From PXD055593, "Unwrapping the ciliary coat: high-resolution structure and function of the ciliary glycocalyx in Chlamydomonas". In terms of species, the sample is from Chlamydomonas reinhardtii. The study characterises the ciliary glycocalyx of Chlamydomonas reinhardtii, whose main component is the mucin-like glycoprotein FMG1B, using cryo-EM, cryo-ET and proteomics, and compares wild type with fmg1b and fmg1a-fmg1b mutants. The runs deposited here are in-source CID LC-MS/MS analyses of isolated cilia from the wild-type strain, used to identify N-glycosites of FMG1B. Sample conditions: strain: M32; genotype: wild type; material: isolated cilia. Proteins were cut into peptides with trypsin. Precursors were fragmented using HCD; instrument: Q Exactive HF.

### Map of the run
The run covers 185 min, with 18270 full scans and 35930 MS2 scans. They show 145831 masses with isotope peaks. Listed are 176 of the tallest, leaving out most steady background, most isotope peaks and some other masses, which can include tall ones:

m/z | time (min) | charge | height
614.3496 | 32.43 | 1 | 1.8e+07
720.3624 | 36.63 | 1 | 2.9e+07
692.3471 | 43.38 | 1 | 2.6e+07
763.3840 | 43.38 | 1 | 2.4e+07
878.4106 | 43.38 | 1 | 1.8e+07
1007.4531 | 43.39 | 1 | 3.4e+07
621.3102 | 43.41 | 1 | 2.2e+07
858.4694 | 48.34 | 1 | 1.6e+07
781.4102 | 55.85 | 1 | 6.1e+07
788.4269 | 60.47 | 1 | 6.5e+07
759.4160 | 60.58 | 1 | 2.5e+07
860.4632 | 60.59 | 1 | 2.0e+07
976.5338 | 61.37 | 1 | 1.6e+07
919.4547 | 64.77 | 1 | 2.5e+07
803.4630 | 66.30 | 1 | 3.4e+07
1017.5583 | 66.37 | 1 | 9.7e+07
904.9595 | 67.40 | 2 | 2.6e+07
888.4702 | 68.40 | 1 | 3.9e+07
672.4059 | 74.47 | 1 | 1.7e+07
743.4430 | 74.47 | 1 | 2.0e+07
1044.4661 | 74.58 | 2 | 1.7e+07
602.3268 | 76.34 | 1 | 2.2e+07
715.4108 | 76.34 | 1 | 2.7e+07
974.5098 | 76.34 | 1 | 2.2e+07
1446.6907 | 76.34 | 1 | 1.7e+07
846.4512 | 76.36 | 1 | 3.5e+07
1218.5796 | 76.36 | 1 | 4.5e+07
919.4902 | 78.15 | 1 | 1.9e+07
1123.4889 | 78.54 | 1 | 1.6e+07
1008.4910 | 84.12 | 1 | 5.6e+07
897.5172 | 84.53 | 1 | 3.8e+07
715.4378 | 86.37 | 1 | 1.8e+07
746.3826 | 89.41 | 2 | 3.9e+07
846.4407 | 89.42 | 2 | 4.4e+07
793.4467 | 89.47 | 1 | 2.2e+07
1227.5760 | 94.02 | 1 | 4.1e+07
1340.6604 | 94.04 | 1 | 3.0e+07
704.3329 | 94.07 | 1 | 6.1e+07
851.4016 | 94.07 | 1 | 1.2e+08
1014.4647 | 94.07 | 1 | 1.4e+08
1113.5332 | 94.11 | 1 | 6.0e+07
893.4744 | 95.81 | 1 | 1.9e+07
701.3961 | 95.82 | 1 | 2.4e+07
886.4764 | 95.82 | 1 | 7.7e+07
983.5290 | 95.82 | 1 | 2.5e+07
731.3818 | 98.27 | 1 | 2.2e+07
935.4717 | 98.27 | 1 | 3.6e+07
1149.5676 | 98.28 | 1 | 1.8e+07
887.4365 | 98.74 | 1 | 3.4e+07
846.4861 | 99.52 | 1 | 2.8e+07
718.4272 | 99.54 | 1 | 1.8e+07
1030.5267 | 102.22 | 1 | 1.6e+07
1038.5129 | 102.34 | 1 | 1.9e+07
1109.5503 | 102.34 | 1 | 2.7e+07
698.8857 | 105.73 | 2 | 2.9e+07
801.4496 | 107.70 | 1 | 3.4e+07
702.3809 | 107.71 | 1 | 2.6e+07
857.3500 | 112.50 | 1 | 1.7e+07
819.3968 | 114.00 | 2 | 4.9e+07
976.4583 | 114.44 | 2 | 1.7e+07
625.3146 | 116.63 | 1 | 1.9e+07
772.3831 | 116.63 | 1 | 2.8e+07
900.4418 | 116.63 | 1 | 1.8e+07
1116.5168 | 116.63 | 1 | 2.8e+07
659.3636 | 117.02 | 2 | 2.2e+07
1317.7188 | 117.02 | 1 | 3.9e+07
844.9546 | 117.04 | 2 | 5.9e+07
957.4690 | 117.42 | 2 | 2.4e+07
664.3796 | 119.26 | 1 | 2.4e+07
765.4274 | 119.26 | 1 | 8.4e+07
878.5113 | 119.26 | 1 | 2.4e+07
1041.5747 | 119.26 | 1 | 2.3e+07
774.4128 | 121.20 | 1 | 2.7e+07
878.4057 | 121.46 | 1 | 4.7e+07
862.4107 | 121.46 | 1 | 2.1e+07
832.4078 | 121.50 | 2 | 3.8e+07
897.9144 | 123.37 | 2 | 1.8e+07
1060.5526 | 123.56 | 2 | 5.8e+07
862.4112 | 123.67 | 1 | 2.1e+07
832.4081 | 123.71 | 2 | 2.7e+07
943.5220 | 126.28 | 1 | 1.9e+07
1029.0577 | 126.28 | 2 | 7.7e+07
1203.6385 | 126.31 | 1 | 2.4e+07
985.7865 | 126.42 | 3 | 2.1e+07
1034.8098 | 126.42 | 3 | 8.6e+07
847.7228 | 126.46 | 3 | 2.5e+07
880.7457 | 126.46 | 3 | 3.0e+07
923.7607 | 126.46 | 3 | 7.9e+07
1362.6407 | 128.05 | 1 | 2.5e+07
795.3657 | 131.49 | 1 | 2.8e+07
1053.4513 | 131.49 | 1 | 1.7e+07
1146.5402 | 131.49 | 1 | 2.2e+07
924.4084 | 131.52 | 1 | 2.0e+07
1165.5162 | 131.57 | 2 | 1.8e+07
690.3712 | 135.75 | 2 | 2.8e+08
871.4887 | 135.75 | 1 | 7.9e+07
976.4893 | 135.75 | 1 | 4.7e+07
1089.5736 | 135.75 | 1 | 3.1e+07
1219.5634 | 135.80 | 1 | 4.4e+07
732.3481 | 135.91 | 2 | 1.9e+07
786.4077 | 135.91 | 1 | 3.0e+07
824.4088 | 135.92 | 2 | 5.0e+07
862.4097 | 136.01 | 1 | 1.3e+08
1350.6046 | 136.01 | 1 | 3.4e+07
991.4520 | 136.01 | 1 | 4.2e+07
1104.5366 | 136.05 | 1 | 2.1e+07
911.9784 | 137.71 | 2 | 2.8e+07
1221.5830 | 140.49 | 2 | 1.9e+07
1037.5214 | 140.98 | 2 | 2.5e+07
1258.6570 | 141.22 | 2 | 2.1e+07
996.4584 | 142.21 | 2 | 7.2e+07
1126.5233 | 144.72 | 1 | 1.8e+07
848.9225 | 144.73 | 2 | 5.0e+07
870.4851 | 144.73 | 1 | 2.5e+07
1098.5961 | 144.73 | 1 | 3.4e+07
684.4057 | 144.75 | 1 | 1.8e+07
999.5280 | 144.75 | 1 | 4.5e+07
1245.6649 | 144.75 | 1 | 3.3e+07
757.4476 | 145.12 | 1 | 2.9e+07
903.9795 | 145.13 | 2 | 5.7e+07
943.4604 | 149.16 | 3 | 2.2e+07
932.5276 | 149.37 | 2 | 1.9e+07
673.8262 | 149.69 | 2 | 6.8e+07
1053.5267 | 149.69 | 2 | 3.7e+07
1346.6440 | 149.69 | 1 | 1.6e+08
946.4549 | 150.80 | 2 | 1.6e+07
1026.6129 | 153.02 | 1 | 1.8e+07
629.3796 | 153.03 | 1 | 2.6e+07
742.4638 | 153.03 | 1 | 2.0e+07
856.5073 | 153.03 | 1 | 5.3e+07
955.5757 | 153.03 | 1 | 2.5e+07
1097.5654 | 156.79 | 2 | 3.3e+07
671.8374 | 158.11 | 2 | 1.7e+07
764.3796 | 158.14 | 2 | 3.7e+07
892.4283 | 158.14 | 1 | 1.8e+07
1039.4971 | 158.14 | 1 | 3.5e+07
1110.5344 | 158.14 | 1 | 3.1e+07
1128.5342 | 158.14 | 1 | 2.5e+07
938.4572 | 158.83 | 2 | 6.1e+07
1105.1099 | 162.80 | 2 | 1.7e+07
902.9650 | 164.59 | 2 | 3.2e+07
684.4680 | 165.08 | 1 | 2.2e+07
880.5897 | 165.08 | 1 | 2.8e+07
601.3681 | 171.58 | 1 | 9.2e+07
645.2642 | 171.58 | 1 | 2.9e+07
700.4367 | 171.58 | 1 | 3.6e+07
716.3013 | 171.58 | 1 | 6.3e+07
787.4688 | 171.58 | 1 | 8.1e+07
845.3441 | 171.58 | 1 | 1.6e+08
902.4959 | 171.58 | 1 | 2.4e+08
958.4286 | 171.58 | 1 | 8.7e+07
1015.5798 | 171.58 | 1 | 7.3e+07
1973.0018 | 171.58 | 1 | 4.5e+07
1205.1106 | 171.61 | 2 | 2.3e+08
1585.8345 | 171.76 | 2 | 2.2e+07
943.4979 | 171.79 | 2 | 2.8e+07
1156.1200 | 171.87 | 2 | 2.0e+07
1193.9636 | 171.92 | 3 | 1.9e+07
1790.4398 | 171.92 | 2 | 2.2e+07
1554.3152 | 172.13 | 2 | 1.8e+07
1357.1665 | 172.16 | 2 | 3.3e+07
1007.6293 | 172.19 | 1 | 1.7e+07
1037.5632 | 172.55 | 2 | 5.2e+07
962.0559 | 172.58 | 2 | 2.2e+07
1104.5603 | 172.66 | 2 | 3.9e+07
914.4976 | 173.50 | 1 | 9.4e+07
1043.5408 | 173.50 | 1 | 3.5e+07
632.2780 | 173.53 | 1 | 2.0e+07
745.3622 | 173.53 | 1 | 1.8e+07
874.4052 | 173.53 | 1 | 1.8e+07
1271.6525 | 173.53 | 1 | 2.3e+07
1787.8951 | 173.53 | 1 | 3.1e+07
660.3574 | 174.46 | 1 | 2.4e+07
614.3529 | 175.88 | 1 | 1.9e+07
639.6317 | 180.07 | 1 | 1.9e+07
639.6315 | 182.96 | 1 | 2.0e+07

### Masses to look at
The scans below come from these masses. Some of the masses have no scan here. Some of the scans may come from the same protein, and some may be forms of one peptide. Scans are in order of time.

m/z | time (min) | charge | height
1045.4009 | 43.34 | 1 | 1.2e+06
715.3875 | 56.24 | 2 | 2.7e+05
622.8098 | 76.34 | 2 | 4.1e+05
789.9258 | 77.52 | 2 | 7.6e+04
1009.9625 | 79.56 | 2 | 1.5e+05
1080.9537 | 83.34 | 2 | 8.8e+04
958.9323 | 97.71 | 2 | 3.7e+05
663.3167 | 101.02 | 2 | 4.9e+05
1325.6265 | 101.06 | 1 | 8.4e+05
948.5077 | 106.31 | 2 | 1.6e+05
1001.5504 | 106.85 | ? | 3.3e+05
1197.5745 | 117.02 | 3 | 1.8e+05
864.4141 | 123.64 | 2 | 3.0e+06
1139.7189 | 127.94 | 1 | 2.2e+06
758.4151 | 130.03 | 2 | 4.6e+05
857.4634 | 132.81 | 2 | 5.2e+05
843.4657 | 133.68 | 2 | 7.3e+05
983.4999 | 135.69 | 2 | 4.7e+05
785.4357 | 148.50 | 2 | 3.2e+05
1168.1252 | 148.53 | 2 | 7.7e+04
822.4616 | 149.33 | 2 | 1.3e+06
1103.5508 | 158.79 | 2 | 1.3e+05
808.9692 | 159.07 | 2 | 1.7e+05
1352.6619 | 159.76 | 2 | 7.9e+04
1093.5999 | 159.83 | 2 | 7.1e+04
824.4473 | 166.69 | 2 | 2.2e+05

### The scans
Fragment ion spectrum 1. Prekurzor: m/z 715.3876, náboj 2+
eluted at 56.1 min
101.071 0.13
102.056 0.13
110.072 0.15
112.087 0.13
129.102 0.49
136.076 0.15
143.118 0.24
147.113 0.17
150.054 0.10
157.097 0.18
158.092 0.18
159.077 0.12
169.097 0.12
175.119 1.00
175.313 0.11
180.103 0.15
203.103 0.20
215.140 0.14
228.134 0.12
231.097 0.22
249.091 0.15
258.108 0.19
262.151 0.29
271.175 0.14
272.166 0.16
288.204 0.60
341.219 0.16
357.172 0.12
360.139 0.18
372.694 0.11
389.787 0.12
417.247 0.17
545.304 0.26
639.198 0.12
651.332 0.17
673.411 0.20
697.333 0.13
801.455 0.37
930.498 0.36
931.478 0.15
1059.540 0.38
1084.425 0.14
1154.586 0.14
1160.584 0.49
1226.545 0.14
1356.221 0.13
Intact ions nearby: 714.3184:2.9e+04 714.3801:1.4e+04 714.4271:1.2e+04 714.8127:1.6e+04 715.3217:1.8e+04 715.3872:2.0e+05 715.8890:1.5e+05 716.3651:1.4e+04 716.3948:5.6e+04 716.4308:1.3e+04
Best match: VGLTEEQKQEIR, very strong
Interpreted peaks: 175.119 = y1; 288.204 = y2; 129.102 = a2; 1160.584 = y9; 1059.540 = y8; 801.455 = y6; 930.498 = y7; 545.304 = y4; 231.097 = internal-TE; 203.103 = internal-TE-CO; 258.108 = internal-EQ; 157.097 = b2; 360.139 = internal-TEE; 158.092 = y1-NH3; 417.247 = y3; 271.175 = y2-NH3; 215.140 = internal-LT; 112.087 = imm R-NH3; 102.056 = imm E; 101.071 = imm Q

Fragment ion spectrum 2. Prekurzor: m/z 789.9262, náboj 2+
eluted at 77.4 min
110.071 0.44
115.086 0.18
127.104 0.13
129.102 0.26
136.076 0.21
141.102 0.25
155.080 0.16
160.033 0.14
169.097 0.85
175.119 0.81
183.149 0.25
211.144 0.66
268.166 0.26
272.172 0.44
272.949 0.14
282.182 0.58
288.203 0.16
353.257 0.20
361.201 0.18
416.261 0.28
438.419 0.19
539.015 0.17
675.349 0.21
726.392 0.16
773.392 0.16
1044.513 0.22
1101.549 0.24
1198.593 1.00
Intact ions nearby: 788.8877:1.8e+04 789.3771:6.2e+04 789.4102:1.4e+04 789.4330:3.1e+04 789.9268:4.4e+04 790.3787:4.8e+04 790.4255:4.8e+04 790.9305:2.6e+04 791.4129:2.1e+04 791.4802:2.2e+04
Best match: LPAVPGGSGGQGGQQLR, very strong
Interpreted peaks: 1198.593 = y13; 169.097 = internal-PA; 175.119 = y1; 211.144 = b2; 282.182 = b3; 416.261 = y3; 268.166 = internal-PAV; 141.102 = internal-PA-CO; 183.149 = a2; 1101.549 = y12; 1044.513 = y11; 288.203 = y2; 155.080 = internal-PG

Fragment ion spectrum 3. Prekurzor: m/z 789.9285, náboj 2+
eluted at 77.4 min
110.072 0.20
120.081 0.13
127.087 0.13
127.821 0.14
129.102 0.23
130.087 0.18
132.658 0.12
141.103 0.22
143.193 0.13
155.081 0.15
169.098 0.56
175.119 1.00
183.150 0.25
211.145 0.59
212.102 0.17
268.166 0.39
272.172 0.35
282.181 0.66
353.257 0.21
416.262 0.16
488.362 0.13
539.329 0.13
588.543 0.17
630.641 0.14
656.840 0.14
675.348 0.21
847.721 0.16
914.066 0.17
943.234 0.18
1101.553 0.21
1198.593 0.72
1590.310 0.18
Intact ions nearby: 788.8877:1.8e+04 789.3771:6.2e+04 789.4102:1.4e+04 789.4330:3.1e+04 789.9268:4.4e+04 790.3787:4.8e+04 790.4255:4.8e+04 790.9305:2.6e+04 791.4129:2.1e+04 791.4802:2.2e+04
The same precursor as scan 2 and at about the same time. Shared peaks include that scan's b2, b3, y1, y3 and y13.
Best match: LPAVPGGSGGQGGQQLR, strong
Interpreted peaks: 175.119 = y1; 1198.593 = y13; 282.181 = b3; 211.145 = b2; 169.098 = internal-PA; 268.166 = internal-PAV; 183.150 = a2; 141.103 = internal-PA-CO; 212.102 = internal-PGG; 416.262 = y3; 155.081 = internal-PG; 127.087 = internal-PG-CO

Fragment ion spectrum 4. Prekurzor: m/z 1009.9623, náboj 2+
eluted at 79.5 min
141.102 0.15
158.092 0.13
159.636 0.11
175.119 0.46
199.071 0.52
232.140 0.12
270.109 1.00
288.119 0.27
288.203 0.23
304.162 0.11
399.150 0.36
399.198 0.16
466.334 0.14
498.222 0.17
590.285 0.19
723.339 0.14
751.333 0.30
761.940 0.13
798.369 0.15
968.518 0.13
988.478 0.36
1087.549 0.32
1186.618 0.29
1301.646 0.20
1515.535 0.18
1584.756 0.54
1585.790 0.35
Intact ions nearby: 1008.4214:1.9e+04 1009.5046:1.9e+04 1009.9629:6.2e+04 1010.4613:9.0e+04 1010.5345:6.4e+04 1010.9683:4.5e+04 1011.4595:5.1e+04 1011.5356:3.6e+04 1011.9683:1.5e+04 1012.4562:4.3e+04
Best match: DTAM[Oxidation]PADDVVANNVANTER, very strong
Interpreted peaks: 270.109 = b3-H2O; 1584.756 = y15; 199.071 = b2-H2O; 175.119 = y1; 988.478 = y9; 399.150 = internal-PADD; 1087.549 = y10; 1186.618 = y11; 288.119 = b3; 1301.646 = y12; 590.285 = y5; 498.222 = internal-PADDV; 399.198 = internal-VANN; 158.092 = y1-NH3; 304.162 = y2

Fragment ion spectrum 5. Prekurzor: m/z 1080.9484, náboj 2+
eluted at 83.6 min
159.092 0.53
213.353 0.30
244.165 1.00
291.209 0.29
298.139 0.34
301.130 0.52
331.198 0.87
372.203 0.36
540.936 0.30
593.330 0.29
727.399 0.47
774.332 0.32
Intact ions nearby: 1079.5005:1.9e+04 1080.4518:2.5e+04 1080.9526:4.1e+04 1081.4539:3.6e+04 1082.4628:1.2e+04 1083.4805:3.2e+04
Best match: WGGVEDGDDEDEEPEAVSPK via the M+1 peak, weak
Interpreted peaks: 244.165 = y2; 331.198 = y3; 159.092 = imm W; 301.130 = b3; 727.399 = y7; 298.139 = internal-PEA

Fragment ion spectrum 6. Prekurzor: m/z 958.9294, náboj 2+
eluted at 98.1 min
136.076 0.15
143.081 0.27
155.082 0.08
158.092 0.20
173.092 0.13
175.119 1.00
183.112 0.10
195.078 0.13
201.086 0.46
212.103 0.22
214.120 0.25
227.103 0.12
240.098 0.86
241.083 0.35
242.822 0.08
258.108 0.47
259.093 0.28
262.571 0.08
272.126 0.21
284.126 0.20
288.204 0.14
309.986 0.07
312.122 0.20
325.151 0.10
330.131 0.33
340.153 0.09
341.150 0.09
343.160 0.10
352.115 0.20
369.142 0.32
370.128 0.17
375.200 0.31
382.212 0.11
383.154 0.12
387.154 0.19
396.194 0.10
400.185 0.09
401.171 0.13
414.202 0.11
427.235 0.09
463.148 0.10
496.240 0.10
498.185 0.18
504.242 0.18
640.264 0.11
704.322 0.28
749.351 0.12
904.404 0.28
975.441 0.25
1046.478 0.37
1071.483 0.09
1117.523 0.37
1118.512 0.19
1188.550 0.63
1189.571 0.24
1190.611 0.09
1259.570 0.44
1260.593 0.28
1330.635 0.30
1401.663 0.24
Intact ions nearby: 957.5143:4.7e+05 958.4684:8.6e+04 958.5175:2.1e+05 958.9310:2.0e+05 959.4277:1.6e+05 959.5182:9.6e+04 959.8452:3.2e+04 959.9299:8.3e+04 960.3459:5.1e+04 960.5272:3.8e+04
Best match: EQEEAAAAAAAAEAEEAER, very strong
Interpreted peaks: 175.119 = y1; 240.098 = b2-H2O; 1188.550 = y12; 258.108 = b2; 201.086 = internal-EA; 1046.478 = y10; 1117.523 = y11; 241.083 = b2-NH3; 330.131 = internal-EEA; 369.142 = b3-H2O; 375.200 = y3; 1330.635 = y14; 259.093 = internal-EE; 704.322 = y6; 904.404 = y8; 143.081 = internal-AA; 975.441 = y9; 214.120 = internal-AAA; 1401.663 = y15; 272.126 = internal-EAA; 312.122 = internal-EEA-H2O; 158.092 = y1-NH3; 387.154 = b3; 498.185 = b4-H2O; 504.242 = y4; 370.128 = b3-NH3; 173.092 = internal-EA-CO; 401.171 = internal-EEAA; 640.264 = b6-H2O; 343.160 = internal-EAAA

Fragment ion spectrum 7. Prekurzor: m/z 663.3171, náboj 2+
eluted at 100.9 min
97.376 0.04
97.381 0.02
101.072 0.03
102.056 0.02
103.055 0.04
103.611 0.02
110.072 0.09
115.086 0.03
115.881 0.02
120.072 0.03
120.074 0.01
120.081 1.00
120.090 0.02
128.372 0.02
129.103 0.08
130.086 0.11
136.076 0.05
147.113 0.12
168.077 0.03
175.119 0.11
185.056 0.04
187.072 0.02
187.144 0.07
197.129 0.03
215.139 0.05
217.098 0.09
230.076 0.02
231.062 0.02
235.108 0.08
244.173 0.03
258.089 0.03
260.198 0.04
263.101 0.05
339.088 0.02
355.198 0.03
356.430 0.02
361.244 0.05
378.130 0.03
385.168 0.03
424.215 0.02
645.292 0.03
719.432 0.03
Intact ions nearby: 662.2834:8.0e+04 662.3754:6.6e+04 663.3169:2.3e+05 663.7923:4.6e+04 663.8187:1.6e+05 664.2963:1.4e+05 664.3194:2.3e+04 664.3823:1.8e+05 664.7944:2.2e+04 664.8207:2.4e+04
Best match: FDDDNSGTITIK, very strong
Interpreted peaks: 120.081 = imm F; 147.113 = y1; 130.086 = y1-NH3; 235.108 = a2; 129.103 = y1-H2O; 187.144 = internal-TI-CO; 263.101 = b2; 361.244 = y3; 215.139 = internal-TI; 260.198 = y2; 719.432 = y7; 197.129 = internal-TI-H2O; 378.130 = b3; 231.062 = internal-DD; 230.076 = internal-DN

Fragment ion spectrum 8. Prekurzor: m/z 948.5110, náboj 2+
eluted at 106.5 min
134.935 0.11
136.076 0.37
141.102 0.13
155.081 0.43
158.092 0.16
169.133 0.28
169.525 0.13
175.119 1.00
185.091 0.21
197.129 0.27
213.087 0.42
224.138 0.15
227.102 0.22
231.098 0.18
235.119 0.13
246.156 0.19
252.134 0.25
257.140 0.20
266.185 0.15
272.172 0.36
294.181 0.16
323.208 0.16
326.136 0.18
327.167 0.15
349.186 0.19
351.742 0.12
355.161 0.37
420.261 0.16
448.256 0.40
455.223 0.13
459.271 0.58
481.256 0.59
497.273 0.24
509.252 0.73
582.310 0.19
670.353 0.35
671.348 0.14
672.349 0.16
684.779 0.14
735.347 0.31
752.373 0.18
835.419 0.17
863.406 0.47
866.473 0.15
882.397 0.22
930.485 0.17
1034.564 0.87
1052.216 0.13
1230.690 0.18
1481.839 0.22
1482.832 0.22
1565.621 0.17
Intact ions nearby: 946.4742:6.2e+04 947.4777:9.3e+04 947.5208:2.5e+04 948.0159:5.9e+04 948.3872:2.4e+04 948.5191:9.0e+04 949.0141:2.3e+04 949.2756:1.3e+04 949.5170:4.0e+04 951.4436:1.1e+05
Best match: SASPAPGPPVPAPVPTPEAR via the M+1 peak, strong
Interpreted peaks: 175.119 = y1; 1034.564 = y10; 448.256 = internal-PGPPV; 670.353 = y6; 252.134 = internal-PGP; 349.186 = internal-PGPP; 246.156 = y2; 1230.690 = y12; 294.181 = internal-PPV; 158.092 = y1-NH3; 327.167 = internal-ASPA; 866.473 = y8; 455.223 = y4-NH3

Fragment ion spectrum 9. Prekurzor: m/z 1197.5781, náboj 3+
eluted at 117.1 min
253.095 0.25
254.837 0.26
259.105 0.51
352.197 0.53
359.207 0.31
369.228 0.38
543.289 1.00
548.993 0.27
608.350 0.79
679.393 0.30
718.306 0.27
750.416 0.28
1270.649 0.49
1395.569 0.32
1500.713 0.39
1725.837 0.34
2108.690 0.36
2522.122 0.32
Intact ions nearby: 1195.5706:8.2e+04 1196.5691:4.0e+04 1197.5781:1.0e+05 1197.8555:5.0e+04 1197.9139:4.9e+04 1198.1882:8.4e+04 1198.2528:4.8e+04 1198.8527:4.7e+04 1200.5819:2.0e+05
Best match: unknown

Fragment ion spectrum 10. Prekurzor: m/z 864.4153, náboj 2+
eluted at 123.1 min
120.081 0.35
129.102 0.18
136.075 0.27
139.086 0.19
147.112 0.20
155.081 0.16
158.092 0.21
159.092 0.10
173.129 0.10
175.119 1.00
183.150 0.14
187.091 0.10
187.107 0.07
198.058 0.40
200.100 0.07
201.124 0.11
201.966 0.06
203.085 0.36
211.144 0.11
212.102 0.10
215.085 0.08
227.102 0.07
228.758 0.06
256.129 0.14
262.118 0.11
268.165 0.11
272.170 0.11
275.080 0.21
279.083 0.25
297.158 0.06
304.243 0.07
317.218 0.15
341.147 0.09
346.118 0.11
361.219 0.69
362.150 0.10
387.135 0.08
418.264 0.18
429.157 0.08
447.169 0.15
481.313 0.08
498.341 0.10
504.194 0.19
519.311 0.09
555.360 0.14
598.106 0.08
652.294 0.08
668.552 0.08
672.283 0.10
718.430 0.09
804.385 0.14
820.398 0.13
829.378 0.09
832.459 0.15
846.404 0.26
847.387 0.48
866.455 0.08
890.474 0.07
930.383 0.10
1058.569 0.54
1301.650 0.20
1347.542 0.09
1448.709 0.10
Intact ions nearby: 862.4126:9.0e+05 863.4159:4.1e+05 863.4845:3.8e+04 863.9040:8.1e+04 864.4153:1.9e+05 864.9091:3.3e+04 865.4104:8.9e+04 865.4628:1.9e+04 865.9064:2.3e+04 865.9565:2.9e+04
Best match: M[Oxidation]MFNEPENYGPLIR via the M+1 peak, weak; MM[Oxidation]FNEPENYGPLIR via the M+1 peak, weak
The site of the modification is ambiguous.
Interpreted peaks under the best match: 175.119 = y1; 1058.569 = y9; 120.081 = imm F; 136.075 = imm Y; 279.083 = b2; 158.092 = y1-NH3; 1301.650 = y11; 832.459 = y7; 555.360 = y5; 268.165 = internal-GPL; 1448.709 = y12; 498.341 = y4; 341.147 = internal-NEP; 718.430 = y6; 215.085 = b2-CH4SO; 481.313 = y4-NH3

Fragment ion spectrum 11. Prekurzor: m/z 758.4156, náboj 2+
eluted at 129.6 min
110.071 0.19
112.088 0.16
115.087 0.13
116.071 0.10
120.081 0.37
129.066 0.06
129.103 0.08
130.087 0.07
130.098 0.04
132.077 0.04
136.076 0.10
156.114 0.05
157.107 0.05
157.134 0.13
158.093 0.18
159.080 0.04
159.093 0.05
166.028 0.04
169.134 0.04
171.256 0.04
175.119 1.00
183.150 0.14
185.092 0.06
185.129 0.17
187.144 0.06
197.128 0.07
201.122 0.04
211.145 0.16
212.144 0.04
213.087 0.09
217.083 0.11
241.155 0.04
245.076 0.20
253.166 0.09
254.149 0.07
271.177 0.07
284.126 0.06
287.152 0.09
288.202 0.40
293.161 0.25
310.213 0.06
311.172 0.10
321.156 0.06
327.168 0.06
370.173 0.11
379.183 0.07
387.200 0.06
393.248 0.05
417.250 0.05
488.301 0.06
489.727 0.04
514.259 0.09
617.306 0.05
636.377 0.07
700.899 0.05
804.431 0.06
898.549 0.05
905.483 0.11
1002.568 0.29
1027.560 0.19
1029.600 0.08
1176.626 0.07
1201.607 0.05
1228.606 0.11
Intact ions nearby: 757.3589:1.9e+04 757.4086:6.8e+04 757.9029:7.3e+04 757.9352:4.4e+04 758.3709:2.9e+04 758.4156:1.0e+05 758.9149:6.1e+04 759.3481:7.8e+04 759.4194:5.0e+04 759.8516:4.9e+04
Best match: DELRPIVFEEIR, very strong
Interpreted peaks: 175.119 = y1; 288.202 = y2; 120.081 = imm F; 1002.568 = y8; 245.076 = b2; 158.093 = y1-NH3; 112.088 = imm R-NH3; 211.145 = internal-PI; 183.150 = internal-PI-CO; 217.083 = a2; 1228.606 = b10; 514.259 = b4; 271.177 = y2-NH3; 636.377 = y10(2+); 310.213 = internal-PIV; 157.107 = y1-H2O; 417.250 = y3; 700.899 = y11(2+)

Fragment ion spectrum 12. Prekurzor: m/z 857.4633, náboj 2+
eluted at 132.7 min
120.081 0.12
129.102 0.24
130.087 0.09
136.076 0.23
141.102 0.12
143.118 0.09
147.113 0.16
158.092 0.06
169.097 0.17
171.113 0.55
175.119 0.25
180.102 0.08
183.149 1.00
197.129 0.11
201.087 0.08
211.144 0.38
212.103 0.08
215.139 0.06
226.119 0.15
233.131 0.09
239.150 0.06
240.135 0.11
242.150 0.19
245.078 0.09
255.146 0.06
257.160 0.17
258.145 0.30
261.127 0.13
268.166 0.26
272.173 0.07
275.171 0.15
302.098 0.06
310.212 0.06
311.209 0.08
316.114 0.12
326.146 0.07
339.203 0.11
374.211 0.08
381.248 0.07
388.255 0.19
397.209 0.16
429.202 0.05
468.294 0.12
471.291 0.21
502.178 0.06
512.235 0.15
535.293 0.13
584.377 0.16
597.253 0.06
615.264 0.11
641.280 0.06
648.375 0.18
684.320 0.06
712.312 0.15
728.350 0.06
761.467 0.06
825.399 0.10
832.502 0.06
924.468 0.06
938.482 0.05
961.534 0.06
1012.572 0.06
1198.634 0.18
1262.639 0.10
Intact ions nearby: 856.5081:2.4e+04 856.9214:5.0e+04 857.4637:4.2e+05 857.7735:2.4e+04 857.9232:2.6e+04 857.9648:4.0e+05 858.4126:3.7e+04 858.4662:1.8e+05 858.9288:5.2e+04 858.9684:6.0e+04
Best match: IGAPLGEDEAILM[Oxidation]IQK, very strong
Interpreted peaks: 171.113 = b2; 258.145 = y2-NH3; 268.166 = internal-PLG; 129.102 = y1-H2O; 471.291 = y4-CH4SO; 242.150 = b3; 388.255 = y3; 648.375 = y5; 1198.634 = y11-CH4SO; 257.160 = y2-H2O; 397.209 = internal-PLGE; 584.377 = y5-CH4SO; 147.113 = y1; 275.171 = y2; 512.235 = internal-PLGED; 226.119 = internal-GAP; 535.293 = y4; 316.114 = internal-DEA; 339.203 = b4; 1262.639 = y11; 130.087 = y1-NH3; 143.118 = a2; 374.211 = internal-ILM[Oxidation]; 311.209 = a4; 302.098 = internal-GED; 961.534 = y8; 832.502 = y7; 761.467 = y6; 1012.572 = y9-CH4SO; 641.280 = internal-PLGEDE; 429.202 = internal-DEAI

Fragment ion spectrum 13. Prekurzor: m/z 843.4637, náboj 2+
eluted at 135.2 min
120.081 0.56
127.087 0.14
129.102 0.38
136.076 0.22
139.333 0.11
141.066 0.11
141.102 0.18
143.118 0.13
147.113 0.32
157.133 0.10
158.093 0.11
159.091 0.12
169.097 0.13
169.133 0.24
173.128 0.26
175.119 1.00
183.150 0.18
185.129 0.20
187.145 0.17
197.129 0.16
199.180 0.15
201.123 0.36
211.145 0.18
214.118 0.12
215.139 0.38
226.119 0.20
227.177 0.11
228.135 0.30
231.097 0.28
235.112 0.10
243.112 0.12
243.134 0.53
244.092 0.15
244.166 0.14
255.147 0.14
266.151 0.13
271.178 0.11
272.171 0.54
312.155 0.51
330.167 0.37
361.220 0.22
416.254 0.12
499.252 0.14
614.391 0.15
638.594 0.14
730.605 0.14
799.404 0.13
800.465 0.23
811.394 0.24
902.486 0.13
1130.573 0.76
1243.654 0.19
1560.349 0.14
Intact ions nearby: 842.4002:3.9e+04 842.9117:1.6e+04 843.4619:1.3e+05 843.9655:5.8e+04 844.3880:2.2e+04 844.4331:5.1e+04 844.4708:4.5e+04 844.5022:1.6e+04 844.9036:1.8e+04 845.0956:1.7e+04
Best match: IESLISNEGEVLNLR, very strong
Interpreted peaks: 175.119 = y1; 1130.573 = y10; 243.134 = b2; 312.155 = b3-H2O; 215.139 = a2; 330.167 = b3; 800.465 = y7; 1243.654 = y11; 614.391 = y5; 158.093 = y1-NH3; 271.178 = y2-NH3

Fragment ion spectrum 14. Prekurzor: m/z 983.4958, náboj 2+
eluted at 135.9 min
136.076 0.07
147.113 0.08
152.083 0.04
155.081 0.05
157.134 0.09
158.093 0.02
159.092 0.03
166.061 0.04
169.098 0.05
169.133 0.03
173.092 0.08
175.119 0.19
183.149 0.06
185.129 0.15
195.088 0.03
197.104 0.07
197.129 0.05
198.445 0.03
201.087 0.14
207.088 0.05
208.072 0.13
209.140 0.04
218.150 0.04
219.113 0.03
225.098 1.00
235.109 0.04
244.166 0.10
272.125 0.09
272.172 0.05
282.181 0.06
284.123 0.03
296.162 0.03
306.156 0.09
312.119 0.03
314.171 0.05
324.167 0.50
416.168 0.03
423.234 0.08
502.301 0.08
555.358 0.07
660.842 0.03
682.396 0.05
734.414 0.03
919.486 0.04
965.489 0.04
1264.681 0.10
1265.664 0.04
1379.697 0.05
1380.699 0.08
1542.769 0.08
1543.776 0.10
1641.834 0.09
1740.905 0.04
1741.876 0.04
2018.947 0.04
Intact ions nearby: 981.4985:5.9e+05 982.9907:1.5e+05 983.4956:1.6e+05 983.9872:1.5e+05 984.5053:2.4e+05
Best match: SHVVYDNTYMSLPALVR via the M+1 peak, strong
Interpreted peaks: 225.098 = b2; 324.167 = b3; 175.119 = y1; 185.129 = internal-AL; 1543.776 = y13 13C; 1264.681 = y11; 1641.834 = y14; 157.134 = internal-AL-CO; 306.156 = b3-H2O; 1542.769 = y13; 1380.699 = y12 13C; 423.234 = b4; 136.076 = imm Y; 197.104 = a2; 555.358 = y5; 282.181 = internal-LPA; 207.088 = b2-H2O; 1379.697 = y12; 169.098 = internal-PA; 1740.905 = y15; 158.093 = y1-NH3

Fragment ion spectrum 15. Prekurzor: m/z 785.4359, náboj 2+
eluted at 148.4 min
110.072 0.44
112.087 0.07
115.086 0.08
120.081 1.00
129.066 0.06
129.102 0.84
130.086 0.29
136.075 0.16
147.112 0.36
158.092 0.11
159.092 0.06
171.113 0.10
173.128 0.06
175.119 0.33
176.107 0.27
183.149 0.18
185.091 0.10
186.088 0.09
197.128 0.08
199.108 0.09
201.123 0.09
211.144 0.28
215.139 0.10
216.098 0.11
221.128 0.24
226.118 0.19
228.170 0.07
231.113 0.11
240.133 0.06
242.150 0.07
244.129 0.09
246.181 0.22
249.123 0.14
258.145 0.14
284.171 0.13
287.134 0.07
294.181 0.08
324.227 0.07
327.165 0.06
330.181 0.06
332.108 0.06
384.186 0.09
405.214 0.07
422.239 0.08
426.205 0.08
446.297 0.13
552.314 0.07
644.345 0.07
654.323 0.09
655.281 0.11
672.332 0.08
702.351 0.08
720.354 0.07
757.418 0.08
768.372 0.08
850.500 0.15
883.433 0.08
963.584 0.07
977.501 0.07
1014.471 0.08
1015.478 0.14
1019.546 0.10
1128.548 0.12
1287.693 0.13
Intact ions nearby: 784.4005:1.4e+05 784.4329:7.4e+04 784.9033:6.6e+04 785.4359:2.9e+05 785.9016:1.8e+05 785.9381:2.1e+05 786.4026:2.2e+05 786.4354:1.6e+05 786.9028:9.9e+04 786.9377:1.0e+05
Best match: FTDDKLSGLFSIVK, very strong
Interpreted peaks: 120.081 = imm F; 129.102 = y1-H2O; 147.112 = y1; 130.086 = y1-NH3; 221.128 = a2; 246.181 = y2; 850.500 = y8; 258.145 = internal-LSG; 249.123 = b2; 446.297 = y4; 231.113 = b2-H2O; 654.323 = b12-NH3(2+); 702.351 = b6-H2O; 963.584 = y9; 405.214 = internal-SGLF; 720.354 = b6; 228.170 = y2-H2O; 240.133 = internal-LSG-H2O; 332.108 = internal-TDD

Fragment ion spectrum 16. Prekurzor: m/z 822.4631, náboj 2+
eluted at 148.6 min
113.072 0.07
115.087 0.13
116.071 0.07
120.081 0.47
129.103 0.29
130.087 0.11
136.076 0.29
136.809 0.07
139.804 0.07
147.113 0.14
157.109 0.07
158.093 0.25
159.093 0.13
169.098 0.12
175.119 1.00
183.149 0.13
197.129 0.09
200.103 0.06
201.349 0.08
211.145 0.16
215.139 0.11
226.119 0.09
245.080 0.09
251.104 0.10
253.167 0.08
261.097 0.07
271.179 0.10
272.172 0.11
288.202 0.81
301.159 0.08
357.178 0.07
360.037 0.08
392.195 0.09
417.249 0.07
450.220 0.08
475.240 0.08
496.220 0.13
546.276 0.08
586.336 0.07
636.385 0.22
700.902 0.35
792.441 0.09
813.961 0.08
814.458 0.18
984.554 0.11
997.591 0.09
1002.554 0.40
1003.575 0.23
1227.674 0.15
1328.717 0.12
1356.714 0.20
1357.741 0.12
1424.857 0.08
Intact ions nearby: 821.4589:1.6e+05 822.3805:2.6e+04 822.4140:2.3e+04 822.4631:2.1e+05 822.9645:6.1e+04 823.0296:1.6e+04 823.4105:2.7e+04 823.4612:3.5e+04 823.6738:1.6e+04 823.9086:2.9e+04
Relative to scan 11, the neutral mass is about 128.10 Da heavier. Shared peaks include scan 11's y1, y2, y3, y8, y10(2+) and y11(2+). Moved by the same mass: that scan's b10 to 1356.714 (b11 here).
Best match: KDELRPIVFEEIR, very strong
Interpreted peaks: 175.119 = y1; 288.202 = y2; 120.081 = imm F; 1002.554 = y8; 700.902 = y11(2+); 158.093 = y1-NH3; 636.385 = y10(2+); 1356.714 = b11; 211.145 = internal-PI; 1227.674 = b10; 183.149 = internal-PI-CO; 1328.717 = a11; 984.554 = y8-H2O; 271.179 = y2-NH3; 226.119 = b2-H2O; 792.441 = y6; 813.961 = precursor-NH3(2+); 417.249 = y3; 157.109 = y1-H2O

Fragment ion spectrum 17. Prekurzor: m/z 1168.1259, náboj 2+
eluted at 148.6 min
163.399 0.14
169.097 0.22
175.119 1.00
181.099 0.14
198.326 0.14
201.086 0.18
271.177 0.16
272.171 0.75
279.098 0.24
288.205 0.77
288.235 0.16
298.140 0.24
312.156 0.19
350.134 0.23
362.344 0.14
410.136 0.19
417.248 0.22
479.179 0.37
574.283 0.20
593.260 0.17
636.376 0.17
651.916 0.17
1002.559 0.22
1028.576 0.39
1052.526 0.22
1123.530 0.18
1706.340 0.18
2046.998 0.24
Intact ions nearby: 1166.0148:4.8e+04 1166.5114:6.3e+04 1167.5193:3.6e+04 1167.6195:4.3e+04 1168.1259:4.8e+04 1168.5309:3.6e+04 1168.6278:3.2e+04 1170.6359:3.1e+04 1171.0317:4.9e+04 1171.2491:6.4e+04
Best match: YDAELVKDELRPIVFEEIR via the M+1 peak, strong
Interpreted peaks: 175.119 = y1; 288.205 = y2; 1028.576 = y17(2+); 479.179 = b4; 279.098 = b2; 350.134 = b3; 417.248 = y3; 1002.559 = y8; 201.086 = internal-AE; 636.376 = y10(2+); 271.177 = y2-NH3

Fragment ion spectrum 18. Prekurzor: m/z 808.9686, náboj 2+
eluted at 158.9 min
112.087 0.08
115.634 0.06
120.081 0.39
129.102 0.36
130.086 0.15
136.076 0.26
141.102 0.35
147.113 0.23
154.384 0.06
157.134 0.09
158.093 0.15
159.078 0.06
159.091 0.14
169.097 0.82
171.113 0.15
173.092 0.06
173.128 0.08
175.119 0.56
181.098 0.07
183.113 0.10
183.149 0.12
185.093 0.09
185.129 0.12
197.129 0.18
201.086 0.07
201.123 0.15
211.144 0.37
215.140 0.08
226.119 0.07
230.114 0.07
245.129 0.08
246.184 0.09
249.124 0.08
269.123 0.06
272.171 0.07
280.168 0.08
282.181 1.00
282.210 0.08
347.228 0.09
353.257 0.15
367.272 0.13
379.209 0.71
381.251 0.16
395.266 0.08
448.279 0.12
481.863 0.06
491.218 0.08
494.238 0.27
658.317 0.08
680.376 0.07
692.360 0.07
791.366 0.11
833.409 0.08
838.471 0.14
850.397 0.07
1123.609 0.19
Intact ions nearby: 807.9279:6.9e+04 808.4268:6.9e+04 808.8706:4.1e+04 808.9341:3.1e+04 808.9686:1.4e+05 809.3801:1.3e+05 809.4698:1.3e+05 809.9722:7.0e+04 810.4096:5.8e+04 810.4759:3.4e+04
Best match: IPALVGEVGGYLTTVK, very strong
Interpreted peaks: 282.181 = b3; 211.144 = b2; 129.102 = y1-H2O; 136.076 = imm Y; 147.113 = y1; 1123.609 = y11; 381.251 = internal-PALV; 130.086 = y1-NH3; 838.471 = y8; 367.272 = a4; 183.149 = a2; 448.279 = y4; 246.184 = y2; 347.228 = y3; 395.266 = b4

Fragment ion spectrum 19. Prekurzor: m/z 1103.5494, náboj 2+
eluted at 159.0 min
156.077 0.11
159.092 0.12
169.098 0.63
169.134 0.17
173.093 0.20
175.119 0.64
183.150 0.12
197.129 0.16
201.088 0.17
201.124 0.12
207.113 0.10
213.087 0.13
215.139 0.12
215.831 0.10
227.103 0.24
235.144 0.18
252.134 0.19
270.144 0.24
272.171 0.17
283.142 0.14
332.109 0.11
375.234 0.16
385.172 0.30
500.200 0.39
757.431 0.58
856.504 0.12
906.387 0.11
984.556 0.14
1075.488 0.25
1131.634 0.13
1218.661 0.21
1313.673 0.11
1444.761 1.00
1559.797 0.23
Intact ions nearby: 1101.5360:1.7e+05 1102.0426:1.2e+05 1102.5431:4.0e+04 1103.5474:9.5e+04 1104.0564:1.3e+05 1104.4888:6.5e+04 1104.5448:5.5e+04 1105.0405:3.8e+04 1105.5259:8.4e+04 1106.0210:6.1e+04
Best match: YVPATDDPESFQVPVWSLR, very strong
Interpreted peaks: 1444.761 = y12; 175.119 = y1; 169.098 = internal-PA; 757.431 = y6; 500.200 = internal-PATDD; 385.172 = internal-PATD; 270.144 = internal-PAT; 227.103 = internal-PE; 1559.797 = y13; 1218.661 = y10; 173.093 = internal-AT; 252.134 = internal-PAT-H2O; 235.144 = a2; 169.134 = internal-VP-CO; 197.129 = internal-VP; 375.234 = y3; 984.556 = y8; 1131.634 = y9; 213.087 = internal-DP; 856.504 = y7; 159.092 = imm W; 201.124 = internal-SL; 332.109 = internal-TDD

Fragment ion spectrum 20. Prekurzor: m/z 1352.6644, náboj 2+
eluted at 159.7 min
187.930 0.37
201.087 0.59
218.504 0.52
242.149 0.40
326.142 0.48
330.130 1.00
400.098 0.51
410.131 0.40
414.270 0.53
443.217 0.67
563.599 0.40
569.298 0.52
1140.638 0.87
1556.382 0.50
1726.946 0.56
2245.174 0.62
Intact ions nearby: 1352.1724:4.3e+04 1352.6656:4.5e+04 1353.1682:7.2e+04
Best match: AEEILASTPDAFMLQQFQNPNNPK via the M+1 peak, weak; AEEILASTPDAFMLQQFQN[Deamidated]PNNPK, very weak
Either deamidation, or the instrument picked a heavier isotope.
Interpreted peaks under the best match: 330.130 = b3; 443.217 = b4; 201.087 = b2; 569.298 = y5

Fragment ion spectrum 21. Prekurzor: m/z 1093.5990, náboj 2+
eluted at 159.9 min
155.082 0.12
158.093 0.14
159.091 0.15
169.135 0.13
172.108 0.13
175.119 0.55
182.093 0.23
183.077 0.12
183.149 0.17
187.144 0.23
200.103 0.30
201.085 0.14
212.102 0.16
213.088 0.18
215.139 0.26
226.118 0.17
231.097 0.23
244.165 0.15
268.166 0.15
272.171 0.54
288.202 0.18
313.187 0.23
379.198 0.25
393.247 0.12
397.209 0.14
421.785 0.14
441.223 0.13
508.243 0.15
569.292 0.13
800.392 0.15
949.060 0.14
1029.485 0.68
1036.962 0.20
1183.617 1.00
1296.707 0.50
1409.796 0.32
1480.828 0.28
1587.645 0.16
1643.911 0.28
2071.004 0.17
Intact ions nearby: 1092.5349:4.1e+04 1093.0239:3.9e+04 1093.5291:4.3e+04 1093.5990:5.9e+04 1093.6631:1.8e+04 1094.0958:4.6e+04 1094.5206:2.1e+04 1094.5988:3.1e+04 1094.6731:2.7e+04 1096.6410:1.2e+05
Best match: QALTEYAILPLGSQFIHER, strong
Interpreted peaks: 1183.617 = y10; 175.119 = y1; 1296.707 = y11; 1409.796 = y12; 200.103 = b2; 1643.911 = y14; 1480.828 = y13; 215.139 = internal-LT; 313.187 = b3; 231.097 = internal-TE; 187.144 = internal-LT-CO; 182.093 = b2-H2O; 213.088 = internal-TE-H2O; 268.166 = internal-PLG; 397.209 = b4-NH3; 158.093 = y1-NH3; 441.223 = y3; 172.108 = a2; 183.077 = b2-NH3

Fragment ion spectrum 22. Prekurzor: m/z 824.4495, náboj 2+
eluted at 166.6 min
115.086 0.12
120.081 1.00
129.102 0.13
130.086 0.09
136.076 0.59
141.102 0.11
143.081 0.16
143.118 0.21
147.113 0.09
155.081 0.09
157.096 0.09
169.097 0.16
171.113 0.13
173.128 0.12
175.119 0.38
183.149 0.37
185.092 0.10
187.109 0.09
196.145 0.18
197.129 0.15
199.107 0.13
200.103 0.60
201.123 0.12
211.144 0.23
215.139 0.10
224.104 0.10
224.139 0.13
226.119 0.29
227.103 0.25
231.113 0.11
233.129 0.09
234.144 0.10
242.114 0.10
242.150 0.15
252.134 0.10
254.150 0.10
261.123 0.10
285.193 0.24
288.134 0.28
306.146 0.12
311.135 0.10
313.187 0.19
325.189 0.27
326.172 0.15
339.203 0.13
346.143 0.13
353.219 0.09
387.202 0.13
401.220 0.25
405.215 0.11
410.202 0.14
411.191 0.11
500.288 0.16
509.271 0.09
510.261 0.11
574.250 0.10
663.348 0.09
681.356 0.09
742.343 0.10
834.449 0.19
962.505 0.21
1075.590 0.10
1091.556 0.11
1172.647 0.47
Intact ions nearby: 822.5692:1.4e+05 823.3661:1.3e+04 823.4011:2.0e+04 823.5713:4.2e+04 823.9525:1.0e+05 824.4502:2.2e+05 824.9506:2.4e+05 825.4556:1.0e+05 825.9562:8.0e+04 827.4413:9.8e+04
Best match: AAGLYPLQGAAAELFR, very strong
Interpreted peaks: 120.081 = imm F; 200.103 = b3; 136.076 = imm Y; 1172.647 = y11; 175.119 = y1; 285.193 = a4; 962.505 = y9; 834.449 = y8; 313.187 = b4; 143.081 = b2; 242.150 = internal-AGL; 339.203 = internal-PLQ; 115.086 = a2; 405.215 = internal-AGLY; 1075.590 = y10

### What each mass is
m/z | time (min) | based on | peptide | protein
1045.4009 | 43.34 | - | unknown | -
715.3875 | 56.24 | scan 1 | VGLTEEQKQEIR | Caltractin (P05434)
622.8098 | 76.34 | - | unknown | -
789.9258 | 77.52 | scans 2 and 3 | LPAVPGGSGGQGGQQLR | EF-hand domain-containing protein (A0A2K3CX80)
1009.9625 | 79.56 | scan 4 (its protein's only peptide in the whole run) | DTAM[Oxidation]PADDVVANNVANTER | Nuclear gene (Q39605) (rests on one peptide)
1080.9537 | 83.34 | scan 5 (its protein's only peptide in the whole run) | WGGVEDGDDEDEEPEAVSPK via the M+1 peak (uncertain) | Uncharacterized protein (A0A2K3DII5), if the peptide is right (rests on one peptide)
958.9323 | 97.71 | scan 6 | EQEEAAAAAAAAEAEEAER | Central apparatus associated protein C1a-34 (Q45QX4)
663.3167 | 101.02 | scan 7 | FDDDNSGTITIK | Caltractin (P05434)
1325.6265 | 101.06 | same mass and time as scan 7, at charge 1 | FDDDNSGTITIK | Caltractin (P05434)
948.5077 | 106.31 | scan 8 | SASPAPGPPVPAPVPTPEAR via the M+1 peak | AAA+ ATPase domain-containing protein (A0A2K3DQQ4)
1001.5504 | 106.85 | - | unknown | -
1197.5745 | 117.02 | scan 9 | unknown | -
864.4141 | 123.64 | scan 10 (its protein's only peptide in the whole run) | M[Oxidation]MFNEPENYGPLIR via the M+1 peak (site uncertain) | Nuclear gene (Q39605) (rests on one peptide)
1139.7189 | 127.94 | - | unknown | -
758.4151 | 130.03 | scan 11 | DELRPIVFEEIR | ATPase AAA-type core domain-containing protein (A0A2K3DJI6)
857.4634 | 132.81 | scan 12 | IGAPLGEDEAILM[Oxidation]IQK | ATPase AAA-type core domain-containing protein (A0A2K3DJI6)
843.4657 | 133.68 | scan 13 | IESLISNEGEVLNLR | AAA+ ATPase domain-containing protein (A0A2K3DQQ4)
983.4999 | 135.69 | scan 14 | SHVVYDNTYMSLPALVR via the M+1 peak | VWFA domain-containing protein (A0A2K3DCR6)
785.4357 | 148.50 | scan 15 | FTDDKLSGLFSIVK | Central apparatus associated protein C1a-34 (Q45QX4)
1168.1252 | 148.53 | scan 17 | YDAELVKDELRPIVFEEIR via the M+1 peak | ATPase AAA-type core domain-containing protein (A0A2K3DJI6)
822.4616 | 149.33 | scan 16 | KDELRPIVFEEIR | ATPase AAA-type core domain-containing protein (A0A2K3DJI6)
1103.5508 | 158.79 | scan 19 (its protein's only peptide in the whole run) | YVPATDDPESFQVPVWSLR | Uncharacterized protein (A0A2K3D186) (rests on one peptide)
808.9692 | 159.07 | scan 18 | IPALVGEVGGYLTTVK | AAA+ ATPase domain-containing protein (A0A2K3DQQ4)
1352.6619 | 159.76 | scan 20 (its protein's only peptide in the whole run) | AEEILASTPDAFMLQQFQNPNNPK via the M+1 peak (only a guess) | Cysteine synthase (A8ISA9), if the peptide is right (rests on one peptide)
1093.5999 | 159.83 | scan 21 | QALTEYAILPLGSQFIHER | ATPase AAA-type core domain-containing protein (A0A2K3DJI6)
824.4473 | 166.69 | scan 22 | AAGLYPLQGAAAELFR | EF-hand domain-containing protein (A0A2K3CX80)

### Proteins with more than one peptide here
- Scans 1 and 7: 2 peptides of Caltractin (P05434). These scans cover residues 20-31 and 110-121 of its 169 residues.
- Scans 2, 3 and 22: 2 peptides of EF-hand domain-containing protein (CHLRE_14g609202v5, A0A2K3CX80). These scans cover residues 321-337 and 627-642 of its 715 residues.
- Scans 4 and 10: 2 peptides of Nuclear gene (Q39605). These scans cover residues 171-184 and 386-404 of its 432 residues.
- Scans 6 and 15: 2 peptides of Central apparatus associated protein C1a-34 (CHLRE_06g256450v5, Q45QX4). These scans cover residues 67-80 and 193-211 of its 306 residues.
- Scans 8, 13 and 18: 3 peptides of AAA+ ATPase domain-containing protein (CHLRE_06g297850v5, A0A2K3DQQ4). These scans cover residues 1578-1593, 2160-2174 and 2610-2629 of its 6150 residues.
- Scans 11, 12, 16, 17 and 21: 5 peptides of ATPase AAA-type core domain-containing protein (CHLRE_07g325762v5, A0A2K3DJI6). These scans cover residues 156-171, 417-435 and 548-566 of its 836 residues.